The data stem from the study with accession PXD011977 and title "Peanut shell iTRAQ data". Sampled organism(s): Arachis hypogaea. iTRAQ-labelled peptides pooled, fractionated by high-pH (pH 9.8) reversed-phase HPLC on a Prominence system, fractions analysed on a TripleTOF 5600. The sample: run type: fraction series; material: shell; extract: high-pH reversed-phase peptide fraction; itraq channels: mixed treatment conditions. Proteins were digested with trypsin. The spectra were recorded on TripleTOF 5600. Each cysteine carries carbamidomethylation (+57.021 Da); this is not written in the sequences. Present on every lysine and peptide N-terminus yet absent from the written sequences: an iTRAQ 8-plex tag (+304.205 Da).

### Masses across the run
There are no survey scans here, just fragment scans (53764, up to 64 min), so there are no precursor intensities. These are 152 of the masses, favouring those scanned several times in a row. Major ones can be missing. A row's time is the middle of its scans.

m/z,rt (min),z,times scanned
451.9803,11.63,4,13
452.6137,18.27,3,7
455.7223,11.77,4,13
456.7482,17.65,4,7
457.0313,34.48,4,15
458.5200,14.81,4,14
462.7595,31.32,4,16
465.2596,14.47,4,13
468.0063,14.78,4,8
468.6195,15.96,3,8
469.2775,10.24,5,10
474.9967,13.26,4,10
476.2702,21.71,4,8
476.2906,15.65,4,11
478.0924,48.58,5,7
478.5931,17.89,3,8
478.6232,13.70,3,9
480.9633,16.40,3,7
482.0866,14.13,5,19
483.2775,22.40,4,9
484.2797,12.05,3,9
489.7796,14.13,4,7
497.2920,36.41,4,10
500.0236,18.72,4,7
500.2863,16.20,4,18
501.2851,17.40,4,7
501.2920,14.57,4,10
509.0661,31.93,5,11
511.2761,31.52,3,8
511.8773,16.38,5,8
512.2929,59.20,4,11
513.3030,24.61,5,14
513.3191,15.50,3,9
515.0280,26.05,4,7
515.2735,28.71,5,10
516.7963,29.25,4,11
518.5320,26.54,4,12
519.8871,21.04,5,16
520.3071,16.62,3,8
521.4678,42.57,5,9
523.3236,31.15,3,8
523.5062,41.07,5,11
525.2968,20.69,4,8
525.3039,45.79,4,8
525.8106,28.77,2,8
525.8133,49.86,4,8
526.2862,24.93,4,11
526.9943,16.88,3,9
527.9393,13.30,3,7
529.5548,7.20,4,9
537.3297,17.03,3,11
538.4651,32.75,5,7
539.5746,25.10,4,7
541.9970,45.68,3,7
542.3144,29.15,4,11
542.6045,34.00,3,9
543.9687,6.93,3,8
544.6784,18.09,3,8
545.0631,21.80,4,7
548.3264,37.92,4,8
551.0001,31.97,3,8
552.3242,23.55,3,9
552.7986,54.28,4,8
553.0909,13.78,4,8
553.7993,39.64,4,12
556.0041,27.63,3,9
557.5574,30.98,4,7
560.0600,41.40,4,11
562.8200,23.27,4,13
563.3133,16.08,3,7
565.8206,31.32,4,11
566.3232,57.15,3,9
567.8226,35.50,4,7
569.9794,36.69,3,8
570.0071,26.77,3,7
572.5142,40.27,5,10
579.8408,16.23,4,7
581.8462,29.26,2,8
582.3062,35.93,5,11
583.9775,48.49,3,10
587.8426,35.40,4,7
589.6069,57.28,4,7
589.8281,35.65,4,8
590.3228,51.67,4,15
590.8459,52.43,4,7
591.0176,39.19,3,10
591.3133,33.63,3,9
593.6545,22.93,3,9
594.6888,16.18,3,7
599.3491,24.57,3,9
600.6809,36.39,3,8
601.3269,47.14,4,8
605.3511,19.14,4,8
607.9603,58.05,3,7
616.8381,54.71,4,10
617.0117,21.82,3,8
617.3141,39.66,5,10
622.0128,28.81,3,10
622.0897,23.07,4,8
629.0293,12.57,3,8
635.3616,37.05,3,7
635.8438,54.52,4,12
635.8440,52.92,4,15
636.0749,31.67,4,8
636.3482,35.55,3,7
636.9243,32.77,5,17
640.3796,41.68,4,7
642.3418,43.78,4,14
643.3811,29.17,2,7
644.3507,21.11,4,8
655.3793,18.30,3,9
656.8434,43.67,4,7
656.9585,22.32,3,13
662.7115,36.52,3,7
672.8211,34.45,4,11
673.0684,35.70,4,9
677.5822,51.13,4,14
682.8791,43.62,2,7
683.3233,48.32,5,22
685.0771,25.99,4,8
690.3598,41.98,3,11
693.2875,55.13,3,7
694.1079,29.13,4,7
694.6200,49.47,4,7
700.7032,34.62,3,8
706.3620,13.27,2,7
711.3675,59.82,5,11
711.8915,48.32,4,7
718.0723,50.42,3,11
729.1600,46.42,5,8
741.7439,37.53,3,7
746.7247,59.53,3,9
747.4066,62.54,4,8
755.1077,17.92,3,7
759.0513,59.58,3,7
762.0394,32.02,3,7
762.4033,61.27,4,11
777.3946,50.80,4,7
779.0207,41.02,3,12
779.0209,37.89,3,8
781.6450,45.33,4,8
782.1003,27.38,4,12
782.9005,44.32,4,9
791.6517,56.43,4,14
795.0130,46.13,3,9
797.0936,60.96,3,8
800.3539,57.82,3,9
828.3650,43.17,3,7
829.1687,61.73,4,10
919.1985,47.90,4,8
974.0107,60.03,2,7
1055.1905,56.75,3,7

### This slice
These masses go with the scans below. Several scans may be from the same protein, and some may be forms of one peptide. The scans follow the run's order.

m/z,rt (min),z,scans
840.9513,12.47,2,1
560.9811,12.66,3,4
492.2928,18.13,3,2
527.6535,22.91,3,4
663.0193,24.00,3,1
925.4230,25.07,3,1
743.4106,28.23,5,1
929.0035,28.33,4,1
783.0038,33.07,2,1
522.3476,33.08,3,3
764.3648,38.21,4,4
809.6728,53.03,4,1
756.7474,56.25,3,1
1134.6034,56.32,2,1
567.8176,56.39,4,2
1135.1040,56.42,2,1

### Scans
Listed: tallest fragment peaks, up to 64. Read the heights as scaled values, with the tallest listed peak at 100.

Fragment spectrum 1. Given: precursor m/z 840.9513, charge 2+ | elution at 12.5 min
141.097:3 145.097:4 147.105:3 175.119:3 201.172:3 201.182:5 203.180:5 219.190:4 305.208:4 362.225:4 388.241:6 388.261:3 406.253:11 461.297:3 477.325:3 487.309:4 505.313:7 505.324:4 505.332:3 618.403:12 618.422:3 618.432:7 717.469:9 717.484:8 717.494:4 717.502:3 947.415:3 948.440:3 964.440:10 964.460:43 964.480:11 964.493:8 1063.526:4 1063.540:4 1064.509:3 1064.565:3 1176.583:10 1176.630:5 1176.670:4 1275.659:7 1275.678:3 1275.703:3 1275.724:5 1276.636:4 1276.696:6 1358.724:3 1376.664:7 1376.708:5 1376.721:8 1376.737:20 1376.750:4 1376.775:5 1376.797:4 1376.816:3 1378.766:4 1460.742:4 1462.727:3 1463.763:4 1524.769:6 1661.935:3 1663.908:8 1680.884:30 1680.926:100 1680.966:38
Leading candidate: TVIVPAESGYGQR (prob. 90%)
Fragment ions:
175.119 → y1 +R
964.440 → y9
1063.526 → y10 +V
1176.583 → y11 +I
1275.678 → y12 +V
406.253 → b1 +T
505.332 → b2 +V
618.403 → b3 +I
717.484 → b4 +V
1378.766 → b11
947.415 → y9-NH3
487.309 → b2-H2O
477.325 → a2
1680.926 → prec

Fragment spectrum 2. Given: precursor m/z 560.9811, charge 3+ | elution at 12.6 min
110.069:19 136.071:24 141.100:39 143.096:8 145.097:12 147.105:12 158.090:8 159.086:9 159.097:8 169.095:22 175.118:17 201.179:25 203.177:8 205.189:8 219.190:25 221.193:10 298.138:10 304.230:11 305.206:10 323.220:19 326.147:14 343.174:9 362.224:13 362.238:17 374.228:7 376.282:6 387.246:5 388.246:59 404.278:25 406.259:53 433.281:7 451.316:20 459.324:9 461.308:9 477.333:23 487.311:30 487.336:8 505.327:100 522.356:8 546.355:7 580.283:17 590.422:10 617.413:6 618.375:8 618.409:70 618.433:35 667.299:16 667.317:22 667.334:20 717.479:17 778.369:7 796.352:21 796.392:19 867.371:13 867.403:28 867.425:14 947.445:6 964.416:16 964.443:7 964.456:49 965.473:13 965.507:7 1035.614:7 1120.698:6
Same neutral mass as scan 1, in a different charge state and at about the same time. The peaks in common include scan 1's b1, b2, b3, b4, y1 and y9.
Leading candidate: TVIVPAESGYGQR (prob. 99%)
Fragment ions:
175.118 → y1 +R
580.283 → y5
667.317 → y6 +S
796.352 → y7 +E
867.403 → y8 +A
964.443 → y9 +P
406.259 → b1 +T
505.327 → b2 +V
618.409 → b3 +I
717.479 → b4 +V
158.090 → y1-NH3
343.174 → y3-NH3
487.311 → b2-H2O
477.333 → a2
590.422 → a3
298.138 → int PAE

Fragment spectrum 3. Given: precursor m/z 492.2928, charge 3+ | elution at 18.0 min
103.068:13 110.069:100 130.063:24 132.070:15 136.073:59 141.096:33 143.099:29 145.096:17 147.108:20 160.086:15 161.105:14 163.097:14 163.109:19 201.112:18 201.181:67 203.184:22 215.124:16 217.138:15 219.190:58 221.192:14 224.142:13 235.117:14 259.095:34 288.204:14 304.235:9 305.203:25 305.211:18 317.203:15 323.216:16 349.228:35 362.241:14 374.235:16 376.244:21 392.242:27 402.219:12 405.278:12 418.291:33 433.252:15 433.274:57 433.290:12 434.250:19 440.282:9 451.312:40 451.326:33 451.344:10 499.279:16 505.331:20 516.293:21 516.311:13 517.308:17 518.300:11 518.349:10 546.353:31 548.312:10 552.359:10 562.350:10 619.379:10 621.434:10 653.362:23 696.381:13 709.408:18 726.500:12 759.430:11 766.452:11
Leading candidate: QIYLHPMIR (prob. 99%)
Fragment ions:
288.204 → y2 +IR
516.293 → y4 +PM
653.362 → y5 +H
766.452 → y6 +L
433.274 → b1 +Q
546.353 → b2 +I
709.408 → b3 +Y
402.219 → y3-NH3
499.279 → y4-NH3
405.278 → a1
110.069 → imm. H
136.073 → imm. Y
305.211 → whole tag

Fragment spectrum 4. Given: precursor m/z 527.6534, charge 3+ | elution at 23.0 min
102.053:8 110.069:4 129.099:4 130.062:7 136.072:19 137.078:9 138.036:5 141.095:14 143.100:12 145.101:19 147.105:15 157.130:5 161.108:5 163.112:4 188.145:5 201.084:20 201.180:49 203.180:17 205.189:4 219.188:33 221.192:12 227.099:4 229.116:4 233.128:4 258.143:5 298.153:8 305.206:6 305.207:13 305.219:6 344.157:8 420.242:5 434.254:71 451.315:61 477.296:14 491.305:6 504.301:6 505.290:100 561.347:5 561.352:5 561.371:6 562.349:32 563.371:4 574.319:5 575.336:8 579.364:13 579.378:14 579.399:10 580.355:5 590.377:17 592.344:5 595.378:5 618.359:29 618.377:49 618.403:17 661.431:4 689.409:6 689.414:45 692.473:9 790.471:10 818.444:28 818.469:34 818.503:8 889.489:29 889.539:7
Leading candidate: EAIAEALQK (prob. 99%)
Fragment ions:
451.315 → y1 +K
579.378 → y2 +Q
692.473 → y3 +L
434.254 → b1 +E
505.290 → b2 +A
618.377 → b3 +I
689.414 → b4 +A
818.444 → b5 +E
889.489 → b6 +A
562.349 → y2-NH3
477.296 → a2
590.377 → a3

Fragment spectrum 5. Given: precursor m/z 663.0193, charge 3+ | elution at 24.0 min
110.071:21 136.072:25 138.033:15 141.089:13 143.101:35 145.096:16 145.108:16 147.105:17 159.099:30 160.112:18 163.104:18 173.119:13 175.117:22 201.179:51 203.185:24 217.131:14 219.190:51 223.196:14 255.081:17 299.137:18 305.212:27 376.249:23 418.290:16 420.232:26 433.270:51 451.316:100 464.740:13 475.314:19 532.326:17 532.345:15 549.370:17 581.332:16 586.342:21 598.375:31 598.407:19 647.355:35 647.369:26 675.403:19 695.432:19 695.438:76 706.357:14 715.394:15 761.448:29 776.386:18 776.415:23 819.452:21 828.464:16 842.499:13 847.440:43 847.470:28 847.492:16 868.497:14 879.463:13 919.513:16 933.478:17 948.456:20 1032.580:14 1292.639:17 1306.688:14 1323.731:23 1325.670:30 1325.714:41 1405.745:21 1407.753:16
Leading candidate: QVDEAPSNFPFK (prob. 99%)
Fragment ions:
451.316 → y1 +K
598.375 → y2 +F
695.438 → y3 +P
842.499 → y4 +F
433.270 → b1 +Q
532.345 → b2 +V
647.369 → b3 +D
776.415 → b4 +E
847.440 → b5 +A
1292.639 → b9
819.452 → a5
305.212 → whole tag

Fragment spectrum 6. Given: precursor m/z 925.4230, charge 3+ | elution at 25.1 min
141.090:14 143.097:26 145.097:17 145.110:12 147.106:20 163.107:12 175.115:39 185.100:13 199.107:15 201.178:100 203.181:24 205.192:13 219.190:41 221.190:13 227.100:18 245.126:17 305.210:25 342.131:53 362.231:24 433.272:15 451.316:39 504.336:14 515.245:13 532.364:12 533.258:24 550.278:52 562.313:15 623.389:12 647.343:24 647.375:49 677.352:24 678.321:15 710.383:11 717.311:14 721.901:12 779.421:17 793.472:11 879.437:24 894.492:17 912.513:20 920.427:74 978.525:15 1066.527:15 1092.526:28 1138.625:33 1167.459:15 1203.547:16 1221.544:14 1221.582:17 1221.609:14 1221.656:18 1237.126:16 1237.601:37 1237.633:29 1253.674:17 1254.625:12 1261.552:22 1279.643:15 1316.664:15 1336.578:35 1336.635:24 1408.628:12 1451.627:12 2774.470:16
Leading candidate: GAEDENPEDFIDPETTSGDK (prob. 90%)
Fragment ions:
451.316 → y1 +K
879.437 → y13 2+
362.231 → b1 +G
433.272 → b2 +A
562.313 → b3 +E
677.352 → b4 +D
920.427 → b6 +EN
1261.552 → b9 +PED
1408.628 → b10 +F
894.492 → y6-H2O

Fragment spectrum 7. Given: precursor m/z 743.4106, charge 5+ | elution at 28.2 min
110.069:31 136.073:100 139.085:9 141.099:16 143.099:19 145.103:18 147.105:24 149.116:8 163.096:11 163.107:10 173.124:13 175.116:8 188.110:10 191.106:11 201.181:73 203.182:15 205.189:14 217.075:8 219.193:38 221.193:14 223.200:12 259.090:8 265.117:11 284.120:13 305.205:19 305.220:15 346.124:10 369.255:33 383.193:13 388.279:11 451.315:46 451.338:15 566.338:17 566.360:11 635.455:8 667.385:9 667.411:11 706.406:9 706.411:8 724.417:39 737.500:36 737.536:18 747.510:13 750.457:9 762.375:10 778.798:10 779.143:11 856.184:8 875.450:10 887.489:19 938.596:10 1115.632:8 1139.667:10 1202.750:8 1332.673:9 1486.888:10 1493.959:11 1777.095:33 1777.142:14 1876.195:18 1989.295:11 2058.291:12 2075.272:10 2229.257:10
Leading candidate: KPNKLPGEVISEEYSLEYGTDK (prob. 99%)
Fragment ions:
451.315 → y1 +K
566.338 → y2 +D
667.385 → y3 +T
724.417 → y4 +G
887.489 → y5 +Y
737.500 → b1 +K
369.255 → b1 2+
747.510 → b5 2+
1777.095 → b8 +PGE
1876.195 → b9 +V
938.596 → b9 2+
1989.295 → b10 +I
778.798 → b13 3+ +SEE
706.406 → y4-H2O
2058.291 → b11-H2O
346.124 → int SEE
383.193 → int PGEV

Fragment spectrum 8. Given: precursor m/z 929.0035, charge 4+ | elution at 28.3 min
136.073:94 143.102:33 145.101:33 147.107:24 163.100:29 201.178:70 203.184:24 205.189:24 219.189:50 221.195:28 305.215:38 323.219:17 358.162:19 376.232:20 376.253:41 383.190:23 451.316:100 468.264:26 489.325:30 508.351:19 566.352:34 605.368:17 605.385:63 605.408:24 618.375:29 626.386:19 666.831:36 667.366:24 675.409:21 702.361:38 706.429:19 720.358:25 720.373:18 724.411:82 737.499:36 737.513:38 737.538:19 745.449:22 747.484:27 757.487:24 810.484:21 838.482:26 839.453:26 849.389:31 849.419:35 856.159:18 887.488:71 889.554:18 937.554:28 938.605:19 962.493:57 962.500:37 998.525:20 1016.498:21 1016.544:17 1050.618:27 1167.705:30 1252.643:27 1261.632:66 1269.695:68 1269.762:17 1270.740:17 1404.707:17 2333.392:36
The same neutral mass as scan 7, in a different charge state and at about the same time. The peaks in common include scan 7's b1, b9 2+, y1, y2, y4 and y5.
Leading candidate: KPNKLPGEVISEEYSLEYGTDK (prob. 90%)
Fragment ions:
451.316 → y1 +K
566.352 → y2 +D
724.411 → y4 +GT
887.488 → y5 +Y
1016.544 → y6 +E
737.513 → b1 +K
938.605 → b9 2+
1167.705 → b13 2+
998.525 → y6-H2O
136.073 → imm. Y
305.215 → whole tag

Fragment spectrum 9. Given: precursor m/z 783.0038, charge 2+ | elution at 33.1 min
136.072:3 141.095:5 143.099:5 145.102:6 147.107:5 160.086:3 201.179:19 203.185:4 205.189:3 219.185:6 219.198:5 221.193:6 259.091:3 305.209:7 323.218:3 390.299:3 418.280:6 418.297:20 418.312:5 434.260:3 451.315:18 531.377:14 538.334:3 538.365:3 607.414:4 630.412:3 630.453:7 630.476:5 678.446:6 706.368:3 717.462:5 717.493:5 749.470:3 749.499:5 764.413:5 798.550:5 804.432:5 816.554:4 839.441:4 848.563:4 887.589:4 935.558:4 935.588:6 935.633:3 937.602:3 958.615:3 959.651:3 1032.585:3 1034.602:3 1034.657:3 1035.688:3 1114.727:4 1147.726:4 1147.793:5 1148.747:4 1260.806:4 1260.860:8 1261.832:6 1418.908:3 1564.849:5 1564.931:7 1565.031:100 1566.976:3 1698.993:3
Leading candidate: LLVSVAAGVK (prob. 99%)
Fragment ions:
451.315 → y1 +K
607.414 → y3 +GV
678.446 → y4 +A
749.470 → y5 +A
848.563 → y6 +V
935.588 → y7 +S
1034.657 → y8 +V
1147.726 → y9 +L
418.297 → b1 +L
531.377 → b2 +L
630.453 → b3 +V
717.493 → b4 +S
816.554 → b5 +V
887.589 → b6 +A
958.615 → b7 +A
1114.727 → b9 +GV
798.550 → b5-H2O
390.299 → a1
1565.031 → prec

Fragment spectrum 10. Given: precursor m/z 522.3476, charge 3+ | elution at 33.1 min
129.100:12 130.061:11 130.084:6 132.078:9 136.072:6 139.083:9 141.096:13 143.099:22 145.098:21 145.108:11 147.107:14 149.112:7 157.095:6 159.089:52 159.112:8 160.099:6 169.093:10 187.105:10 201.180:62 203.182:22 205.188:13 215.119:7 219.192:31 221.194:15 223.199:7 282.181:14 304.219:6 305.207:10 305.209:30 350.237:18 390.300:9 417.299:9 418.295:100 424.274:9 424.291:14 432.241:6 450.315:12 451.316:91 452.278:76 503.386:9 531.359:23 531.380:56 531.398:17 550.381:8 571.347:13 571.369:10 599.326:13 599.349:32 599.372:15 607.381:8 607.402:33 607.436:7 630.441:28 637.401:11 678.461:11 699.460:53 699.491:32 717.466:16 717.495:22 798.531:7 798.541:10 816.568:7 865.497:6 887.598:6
The same neutral mass as scan 9, at another charge and at about the same time. The peaks in common include that scan's b1, b2, b3, b4, b6, y1 and y3.
Leading candidate: LLVSVAAGVK (prob. 99%)
Fragment ions:
451.316 → y1 +K
550.381 → y2 +V
607.402 → y3 +G
418.295 → b1 +L
531.380 → b2 +L
630.441 → b3 +V
717.495 → b4 +S
887.598 → b6 +VA
699.460 → b4-H2O
798.541 → b5-H2O
390.300 → a1
503.386 → a2
305.209 → whole tag

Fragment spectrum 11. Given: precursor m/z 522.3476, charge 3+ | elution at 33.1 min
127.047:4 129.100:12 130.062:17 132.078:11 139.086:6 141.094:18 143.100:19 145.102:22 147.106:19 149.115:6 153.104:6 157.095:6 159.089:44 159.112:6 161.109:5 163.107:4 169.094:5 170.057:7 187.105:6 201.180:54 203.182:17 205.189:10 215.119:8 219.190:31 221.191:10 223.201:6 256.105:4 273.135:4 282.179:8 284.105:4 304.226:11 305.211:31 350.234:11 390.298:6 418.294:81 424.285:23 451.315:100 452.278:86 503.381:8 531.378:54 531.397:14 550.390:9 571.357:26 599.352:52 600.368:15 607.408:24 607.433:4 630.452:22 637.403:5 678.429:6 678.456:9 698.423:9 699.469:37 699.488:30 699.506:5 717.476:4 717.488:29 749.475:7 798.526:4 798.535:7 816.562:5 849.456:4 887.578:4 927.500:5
Same precursor as scan 10 and at about the same time. Recurring here: scan 10's b1, b2, b3, b6, y1, y2 and y3.
Leading candidate: LLVSVAAGVK (prob. 99%)
Fragment ions:
451.315 → y1 +K
550.390 → y2 +V
607.408 → y3 +G
678.456 → y4 +A
749.475 → y5 +A
418.294 → b1 +L
531.378 → b2 +L
630.452 → b3 +V
717.476 → b4 +S
816.562 → b5 +V
887.578 → b6 +A
699.469 → b4-H2O
798.535 → b5-H2O
390.298 → a1
503.381 → a2
305.211 → whole tag

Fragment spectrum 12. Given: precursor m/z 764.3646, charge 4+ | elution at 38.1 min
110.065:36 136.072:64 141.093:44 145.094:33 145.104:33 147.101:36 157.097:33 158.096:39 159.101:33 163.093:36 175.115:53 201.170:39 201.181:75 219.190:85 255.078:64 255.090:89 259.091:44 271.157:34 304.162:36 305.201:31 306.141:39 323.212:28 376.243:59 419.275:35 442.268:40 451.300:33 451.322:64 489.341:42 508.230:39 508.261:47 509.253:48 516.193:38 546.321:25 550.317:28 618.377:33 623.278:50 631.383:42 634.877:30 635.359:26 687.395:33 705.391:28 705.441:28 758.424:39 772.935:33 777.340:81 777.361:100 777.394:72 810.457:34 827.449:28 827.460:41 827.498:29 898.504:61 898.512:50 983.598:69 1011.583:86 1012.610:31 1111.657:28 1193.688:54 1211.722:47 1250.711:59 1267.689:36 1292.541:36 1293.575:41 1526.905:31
Leading candidate: RGPPDAIVTGFEAFPSTDDPGN[Deamidated]GFER (prob. 85%)
Fragment ions:
304.162 → y2 +ER
508.261 → y4 +GF
623.278 → y5 +N[Deamidated]
777.361 → y7 +PG
1292.541 → y12
827.460 → b5
898.504 → b6 +A
1011.583 → b7 +I
1211.722 → b9 +VT
634.877 → b10 2+ +G
772.935 → b12 2+ +FE
810.457 → b5-NH3
1193.688 → b9-H2O
1250.711 → b10-H2O
983.598 → a7
516.193 → int PSTDD

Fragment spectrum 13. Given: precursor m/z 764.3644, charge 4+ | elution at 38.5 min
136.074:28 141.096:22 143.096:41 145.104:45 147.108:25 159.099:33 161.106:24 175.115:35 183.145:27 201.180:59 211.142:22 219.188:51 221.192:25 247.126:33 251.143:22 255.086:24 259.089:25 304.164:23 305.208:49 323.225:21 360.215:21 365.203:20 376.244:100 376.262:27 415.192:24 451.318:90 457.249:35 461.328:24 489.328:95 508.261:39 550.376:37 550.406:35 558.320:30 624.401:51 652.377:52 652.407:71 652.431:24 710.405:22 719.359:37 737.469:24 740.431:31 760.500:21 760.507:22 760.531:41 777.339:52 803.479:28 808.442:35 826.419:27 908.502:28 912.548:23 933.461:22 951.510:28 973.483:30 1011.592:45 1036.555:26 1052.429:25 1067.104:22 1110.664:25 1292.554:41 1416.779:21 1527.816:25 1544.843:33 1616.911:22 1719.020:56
Same precursor as scan 12 and at about the same time. The peaks in common include scan 12's b7, y2, y4 and y12.
Leading candidate: RGPPDAIVTGFEAFPSTDDPGN[Deamidated]GFER (prob. 75%)
Fragment ions:
304.164 → y2 +ER
508.261 → y4 +GF
1292.554 → y12
1011.592 → b7
1110.664 → b8 +V
1544.843 → b12
808.442 → b13 2+ +A
1527.816 → b12-NH3

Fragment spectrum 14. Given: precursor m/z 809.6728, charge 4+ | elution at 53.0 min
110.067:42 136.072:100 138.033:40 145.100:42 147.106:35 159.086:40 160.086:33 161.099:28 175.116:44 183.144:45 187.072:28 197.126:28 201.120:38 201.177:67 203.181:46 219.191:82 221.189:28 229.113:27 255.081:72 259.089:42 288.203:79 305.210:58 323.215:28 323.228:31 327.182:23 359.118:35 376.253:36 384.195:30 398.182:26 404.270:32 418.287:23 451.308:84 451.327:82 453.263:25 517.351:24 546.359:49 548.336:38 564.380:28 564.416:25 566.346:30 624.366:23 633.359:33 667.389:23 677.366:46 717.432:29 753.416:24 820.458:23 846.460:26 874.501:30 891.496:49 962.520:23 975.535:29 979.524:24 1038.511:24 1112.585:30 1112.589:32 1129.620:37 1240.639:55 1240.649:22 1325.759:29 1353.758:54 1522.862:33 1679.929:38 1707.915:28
Leading candidate: QLWWGHQIPAWYVTLEDDQLK picked at isotope +1 (prob. 55%); alternatively QLWWGHQIPAWYVTLEDDQ[Deamidated]LK (prob. 5%)
The extra dalton could be deamidation or an isotope peak.
Fragment ions under the best match:
451.327 → y1 +K
564.416 → y2 +L
633.359 → y8 2+
546.359 → b2 +QL
975.535 → b5 +WWG
1112.589 → b6 +H
1240.649 → b7 +Q
1353.758 → b8 +I
677.366 → b8 2+
1707.915 → b11 +PAW
1679.929 → a11

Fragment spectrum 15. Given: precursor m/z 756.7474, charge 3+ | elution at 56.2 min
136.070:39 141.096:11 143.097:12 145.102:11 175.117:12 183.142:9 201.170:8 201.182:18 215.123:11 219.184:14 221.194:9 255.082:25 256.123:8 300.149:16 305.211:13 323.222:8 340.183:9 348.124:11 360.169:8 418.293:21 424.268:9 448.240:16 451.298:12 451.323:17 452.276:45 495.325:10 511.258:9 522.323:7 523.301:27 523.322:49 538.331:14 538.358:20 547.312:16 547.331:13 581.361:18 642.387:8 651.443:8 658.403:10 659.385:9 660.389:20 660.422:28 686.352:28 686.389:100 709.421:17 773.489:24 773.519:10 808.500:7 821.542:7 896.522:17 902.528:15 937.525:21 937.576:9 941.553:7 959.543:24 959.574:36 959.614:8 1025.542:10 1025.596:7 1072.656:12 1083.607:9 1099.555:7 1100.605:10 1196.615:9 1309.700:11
Leading candidate: FAYPLEGNLGEIIVATTR (prob. 99%)
Fragment ions:
175.117 → y1 +R
448.240 → y4 +ATT
547.312 → y5 +V
660.389 → y6 +I
773.489 → y7 +I
902.528 → y8 +E
959.543 → y9 +G
1072.656 → y10 +L
452.276 → b1 +F
523.322 → b2 +A
686.389 → b3 +Y
896.522 → b5 +PL
1025.542 → b6 +E
1196.615 → b8 +GN
1309.700 → b9 +L
642.387 → y6-H2O
941.553 → y9-H2O
495.325 → a2
340.183 → int PLE
305.211 → whole tag

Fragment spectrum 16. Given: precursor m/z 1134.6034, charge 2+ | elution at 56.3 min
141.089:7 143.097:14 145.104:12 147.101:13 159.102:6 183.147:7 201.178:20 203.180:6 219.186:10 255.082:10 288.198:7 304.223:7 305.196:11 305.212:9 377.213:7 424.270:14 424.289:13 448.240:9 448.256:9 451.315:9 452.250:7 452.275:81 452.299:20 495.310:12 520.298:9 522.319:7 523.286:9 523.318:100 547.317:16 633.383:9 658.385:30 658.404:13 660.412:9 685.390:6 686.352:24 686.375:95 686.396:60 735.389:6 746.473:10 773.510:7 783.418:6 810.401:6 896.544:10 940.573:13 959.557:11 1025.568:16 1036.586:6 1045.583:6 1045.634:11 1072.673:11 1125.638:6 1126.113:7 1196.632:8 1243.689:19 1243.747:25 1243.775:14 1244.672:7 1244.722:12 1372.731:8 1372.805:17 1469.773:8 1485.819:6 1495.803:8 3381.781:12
The same neutral mass as scan 15, at another charge and at about the same time. Shared peaks include scan 15's b1, b2, b3, b8, y5 and y9.
Leading candidate: FAYPLEGNLGEIIVATTR (prob. 99%)
Fragment ions:
377.213 → y3 +TTR
448.256 → y4 +A
547.317 → y5 +V
660.412 → y6 +I
959.557 → y9 +GEI
1243.689 → y12 +GNL
1372.731 → y13 +E
1485.819 → y14 +L
452.275 → b1 +F
523.318 → b2 +A
686.375 → b3 +Y
1025.568 → b6 +PLE
1196.632 → b8 +GN
783.418 → y15-NH3 2+
424.289 → a1
658.385 → a3
1125.638 → prec-H2O 2+
1126.113 → prec-NH3 2+
305.212 → whole tag

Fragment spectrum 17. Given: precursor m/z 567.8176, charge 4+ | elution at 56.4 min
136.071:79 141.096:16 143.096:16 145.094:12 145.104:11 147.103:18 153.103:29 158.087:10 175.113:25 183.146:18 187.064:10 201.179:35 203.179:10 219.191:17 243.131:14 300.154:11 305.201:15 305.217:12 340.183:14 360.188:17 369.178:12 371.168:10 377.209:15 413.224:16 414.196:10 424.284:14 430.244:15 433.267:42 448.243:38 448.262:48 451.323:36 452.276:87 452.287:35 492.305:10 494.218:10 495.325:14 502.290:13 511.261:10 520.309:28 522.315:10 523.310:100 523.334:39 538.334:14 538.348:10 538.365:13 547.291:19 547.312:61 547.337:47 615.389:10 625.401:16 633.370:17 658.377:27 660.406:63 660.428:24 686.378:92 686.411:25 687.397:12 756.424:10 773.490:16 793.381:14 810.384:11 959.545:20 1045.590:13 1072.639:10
The same neutral mass as scan 15, in a different charge state and at about the same time. Shared peaks include that scan's b1, b2, b3, y4, y5, y7, y9 and y10.
Leading candidate: FAYPLEGNLGEIIVATTR (prob. 99%)
Fragment ions:
377.209 → y3 +TTR
448.243 → y4 +A
547.312 → y5 +V
660.406 → y6 +I
773.490 → y7 +I
959.545 → y9 +GE
1072.639 → y10 +L
452.276 → b1 +F
523.310 → b2 +A
686.378 → b3 +Y
360.188 → y3-NH3
430.244 → y4-H2O
424.284 → a1
495.325 → a2
658.377 → a3
300.154 → int LEG
340.183 → int PLE
414.196 → int LEGN

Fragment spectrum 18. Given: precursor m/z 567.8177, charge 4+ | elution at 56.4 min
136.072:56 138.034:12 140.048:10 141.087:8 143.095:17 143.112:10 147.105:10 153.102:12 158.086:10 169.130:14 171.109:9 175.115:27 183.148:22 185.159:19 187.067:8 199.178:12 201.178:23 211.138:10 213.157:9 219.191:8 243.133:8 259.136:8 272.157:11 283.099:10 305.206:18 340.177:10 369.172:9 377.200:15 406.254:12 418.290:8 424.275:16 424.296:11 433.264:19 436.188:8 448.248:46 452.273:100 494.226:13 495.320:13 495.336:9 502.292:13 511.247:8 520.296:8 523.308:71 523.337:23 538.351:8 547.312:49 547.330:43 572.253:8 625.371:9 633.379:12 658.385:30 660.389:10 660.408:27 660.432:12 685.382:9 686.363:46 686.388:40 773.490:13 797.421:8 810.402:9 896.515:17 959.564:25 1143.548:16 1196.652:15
The same precursor as scan 17 and at about the same time. Shared peaks include scan 17's b1, b2, b3, y4, y5, y6, y7 and y9.
Leading candidate: FAYPLEGNLGEIIVATTR (prob. 99%)
Fragment ions:
448.248 → y4
547.312 → y5 +V
660.408 → y6 +I
773.490 → y7 +I
959.564 → y9 +GE
452.273 → b1 +F
523.308 → b2 +A
686.388 → b3 +Y
896.515 → b5 +PL
259.136 → y2-NH3
495.320 → a2
658.385 → a3
272.157 → int VAT
511.247 → int PLEGN

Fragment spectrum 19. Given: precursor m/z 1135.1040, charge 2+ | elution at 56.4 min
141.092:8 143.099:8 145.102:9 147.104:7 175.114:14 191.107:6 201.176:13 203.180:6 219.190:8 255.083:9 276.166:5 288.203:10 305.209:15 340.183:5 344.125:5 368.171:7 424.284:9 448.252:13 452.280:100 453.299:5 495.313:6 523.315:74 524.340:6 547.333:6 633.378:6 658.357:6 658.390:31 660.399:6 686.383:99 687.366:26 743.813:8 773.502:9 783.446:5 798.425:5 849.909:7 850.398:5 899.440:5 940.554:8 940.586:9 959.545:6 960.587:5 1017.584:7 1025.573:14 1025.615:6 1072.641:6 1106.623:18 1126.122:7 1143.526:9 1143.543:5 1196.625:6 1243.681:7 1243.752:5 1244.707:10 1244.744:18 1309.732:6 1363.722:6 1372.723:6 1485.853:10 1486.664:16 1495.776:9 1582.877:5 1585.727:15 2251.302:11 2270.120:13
Leading candidate: FAYPLEGNLGEIIVATTR picked at isotope +1 (prob. 90%)
Fragment ions:
276.166 → y2 +TR
448.252 → y4 +AT
660.399 → y6 +IV
773.502 → y7 +I
959.545 → y9 +GE
1072.641 → y10 +L
1243.681 → y12 +GN
1372.723 → y13 +E
1485.853 → y14 +L
1582.877 → y15 +P
452.280 → b1 +F
523.315 → b2 +A
686.383 → b3 +Y
783.446 → b4 +P
1025.573 → b6 +LE
1196.625 → b8 +GN
1309.732 → b9 +L
1495.776 → b11 +GE
424.284 → a1
495.313 → a2
658.390 → a3
1126.122 → prec-NH3 2+

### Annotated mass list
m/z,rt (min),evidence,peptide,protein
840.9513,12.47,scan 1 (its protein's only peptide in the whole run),TVIVPAESGYGQR,peptidylprolyl isomerase (A0A444WVD6) (rests on one peptide)
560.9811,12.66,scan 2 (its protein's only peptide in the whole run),TVIVPAESGYGQR,peptidylprolyl isomerase (A0A444WVD6) (rests on one peptide)
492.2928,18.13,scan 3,QIYLHPMIR,"Valine--tRNA ligase, mitochondrial (A0A444X9R0)"
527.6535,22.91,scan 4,EAIAEALQK,"Valine--tRNA ligase, mitochondrial (A0A444X9R0)"
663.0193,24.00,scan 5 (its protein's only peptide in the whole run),QVDEAPSNFPFK,Mitochondrial glycoprotein (A0A444YD64) (rests on one peptide)
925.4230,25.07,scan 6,GAEDENPEDFIDPETTSGDK,"Valine--tRNA ligase, mitochondrial (A0A444X9R0)"
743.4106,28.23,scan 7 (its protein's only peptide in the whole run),KPNKLPGEVISEEYSLEYGTDK,adenine phosphoribosyltransferase (A0A445C8I1) (rests on one peptide)
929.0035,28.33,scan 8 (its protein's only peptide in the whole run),KPNKLPGEVISEEYSLEYGTDK,adenine phosphoribosyltransferase (A0A445C8I1) (rests on one peptide)
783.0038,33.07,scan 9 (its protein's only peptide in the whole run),LLVSVAAGVK,Uncharacterized protein (A0A445CFZ1) (rests on one peptide)
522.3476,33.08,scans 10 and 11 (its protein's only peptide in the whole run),LLVSVAAGVK,Uncharacterized protein (A0A445CFZ1) (rests on one peptide)
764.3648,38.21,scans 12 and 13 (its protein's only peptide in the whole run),RGPPDAIVTGFEAFPSTDDPGN[Deamidated]GFER,acylphosphatase (A0A445E6Y8) (rests on one peptide)
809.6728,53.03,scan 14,QLWWGHQIPAWYVTLEDDQLK picked at isotope +1 (uncertain),"Valine--tRNA ligase, mitochondrial (A0A444X9R0), if the peptide is right"
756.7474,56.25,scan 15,FAYPLEGNLGEIIVATTR,"Valine--tRNA ligase, mitochondrial (A0A444X9R0)"
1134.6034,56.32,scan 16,FAYPLEGNLGEIIVATTR,"Valine--tRNA ligase, mitochondrial (A0A444X9R0)"
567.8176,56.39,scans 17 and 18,FAYPLEGNLGEIIVATTR,"Valine--tRNA ligase, mitochondrial (A0A444X9R0)"
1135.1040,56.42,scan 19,FAYPLEGNLGEIIVATTR picked at isotope +1,"Valine--tRNA ligase, mitochondrial (A0A444X9R0)"

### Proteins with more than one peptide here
- Scans 3, 4, 6, 15, 16, 17, 18 and 19: 4 peptides of Valine--tRNA ligase, mitochondrial (Ahy_B10g106075, A0A444X9R0). These scans cover residues 63-82, 304-321, 424-432 and 634-642 of its 1047 residues. Scan 14 may belong here too.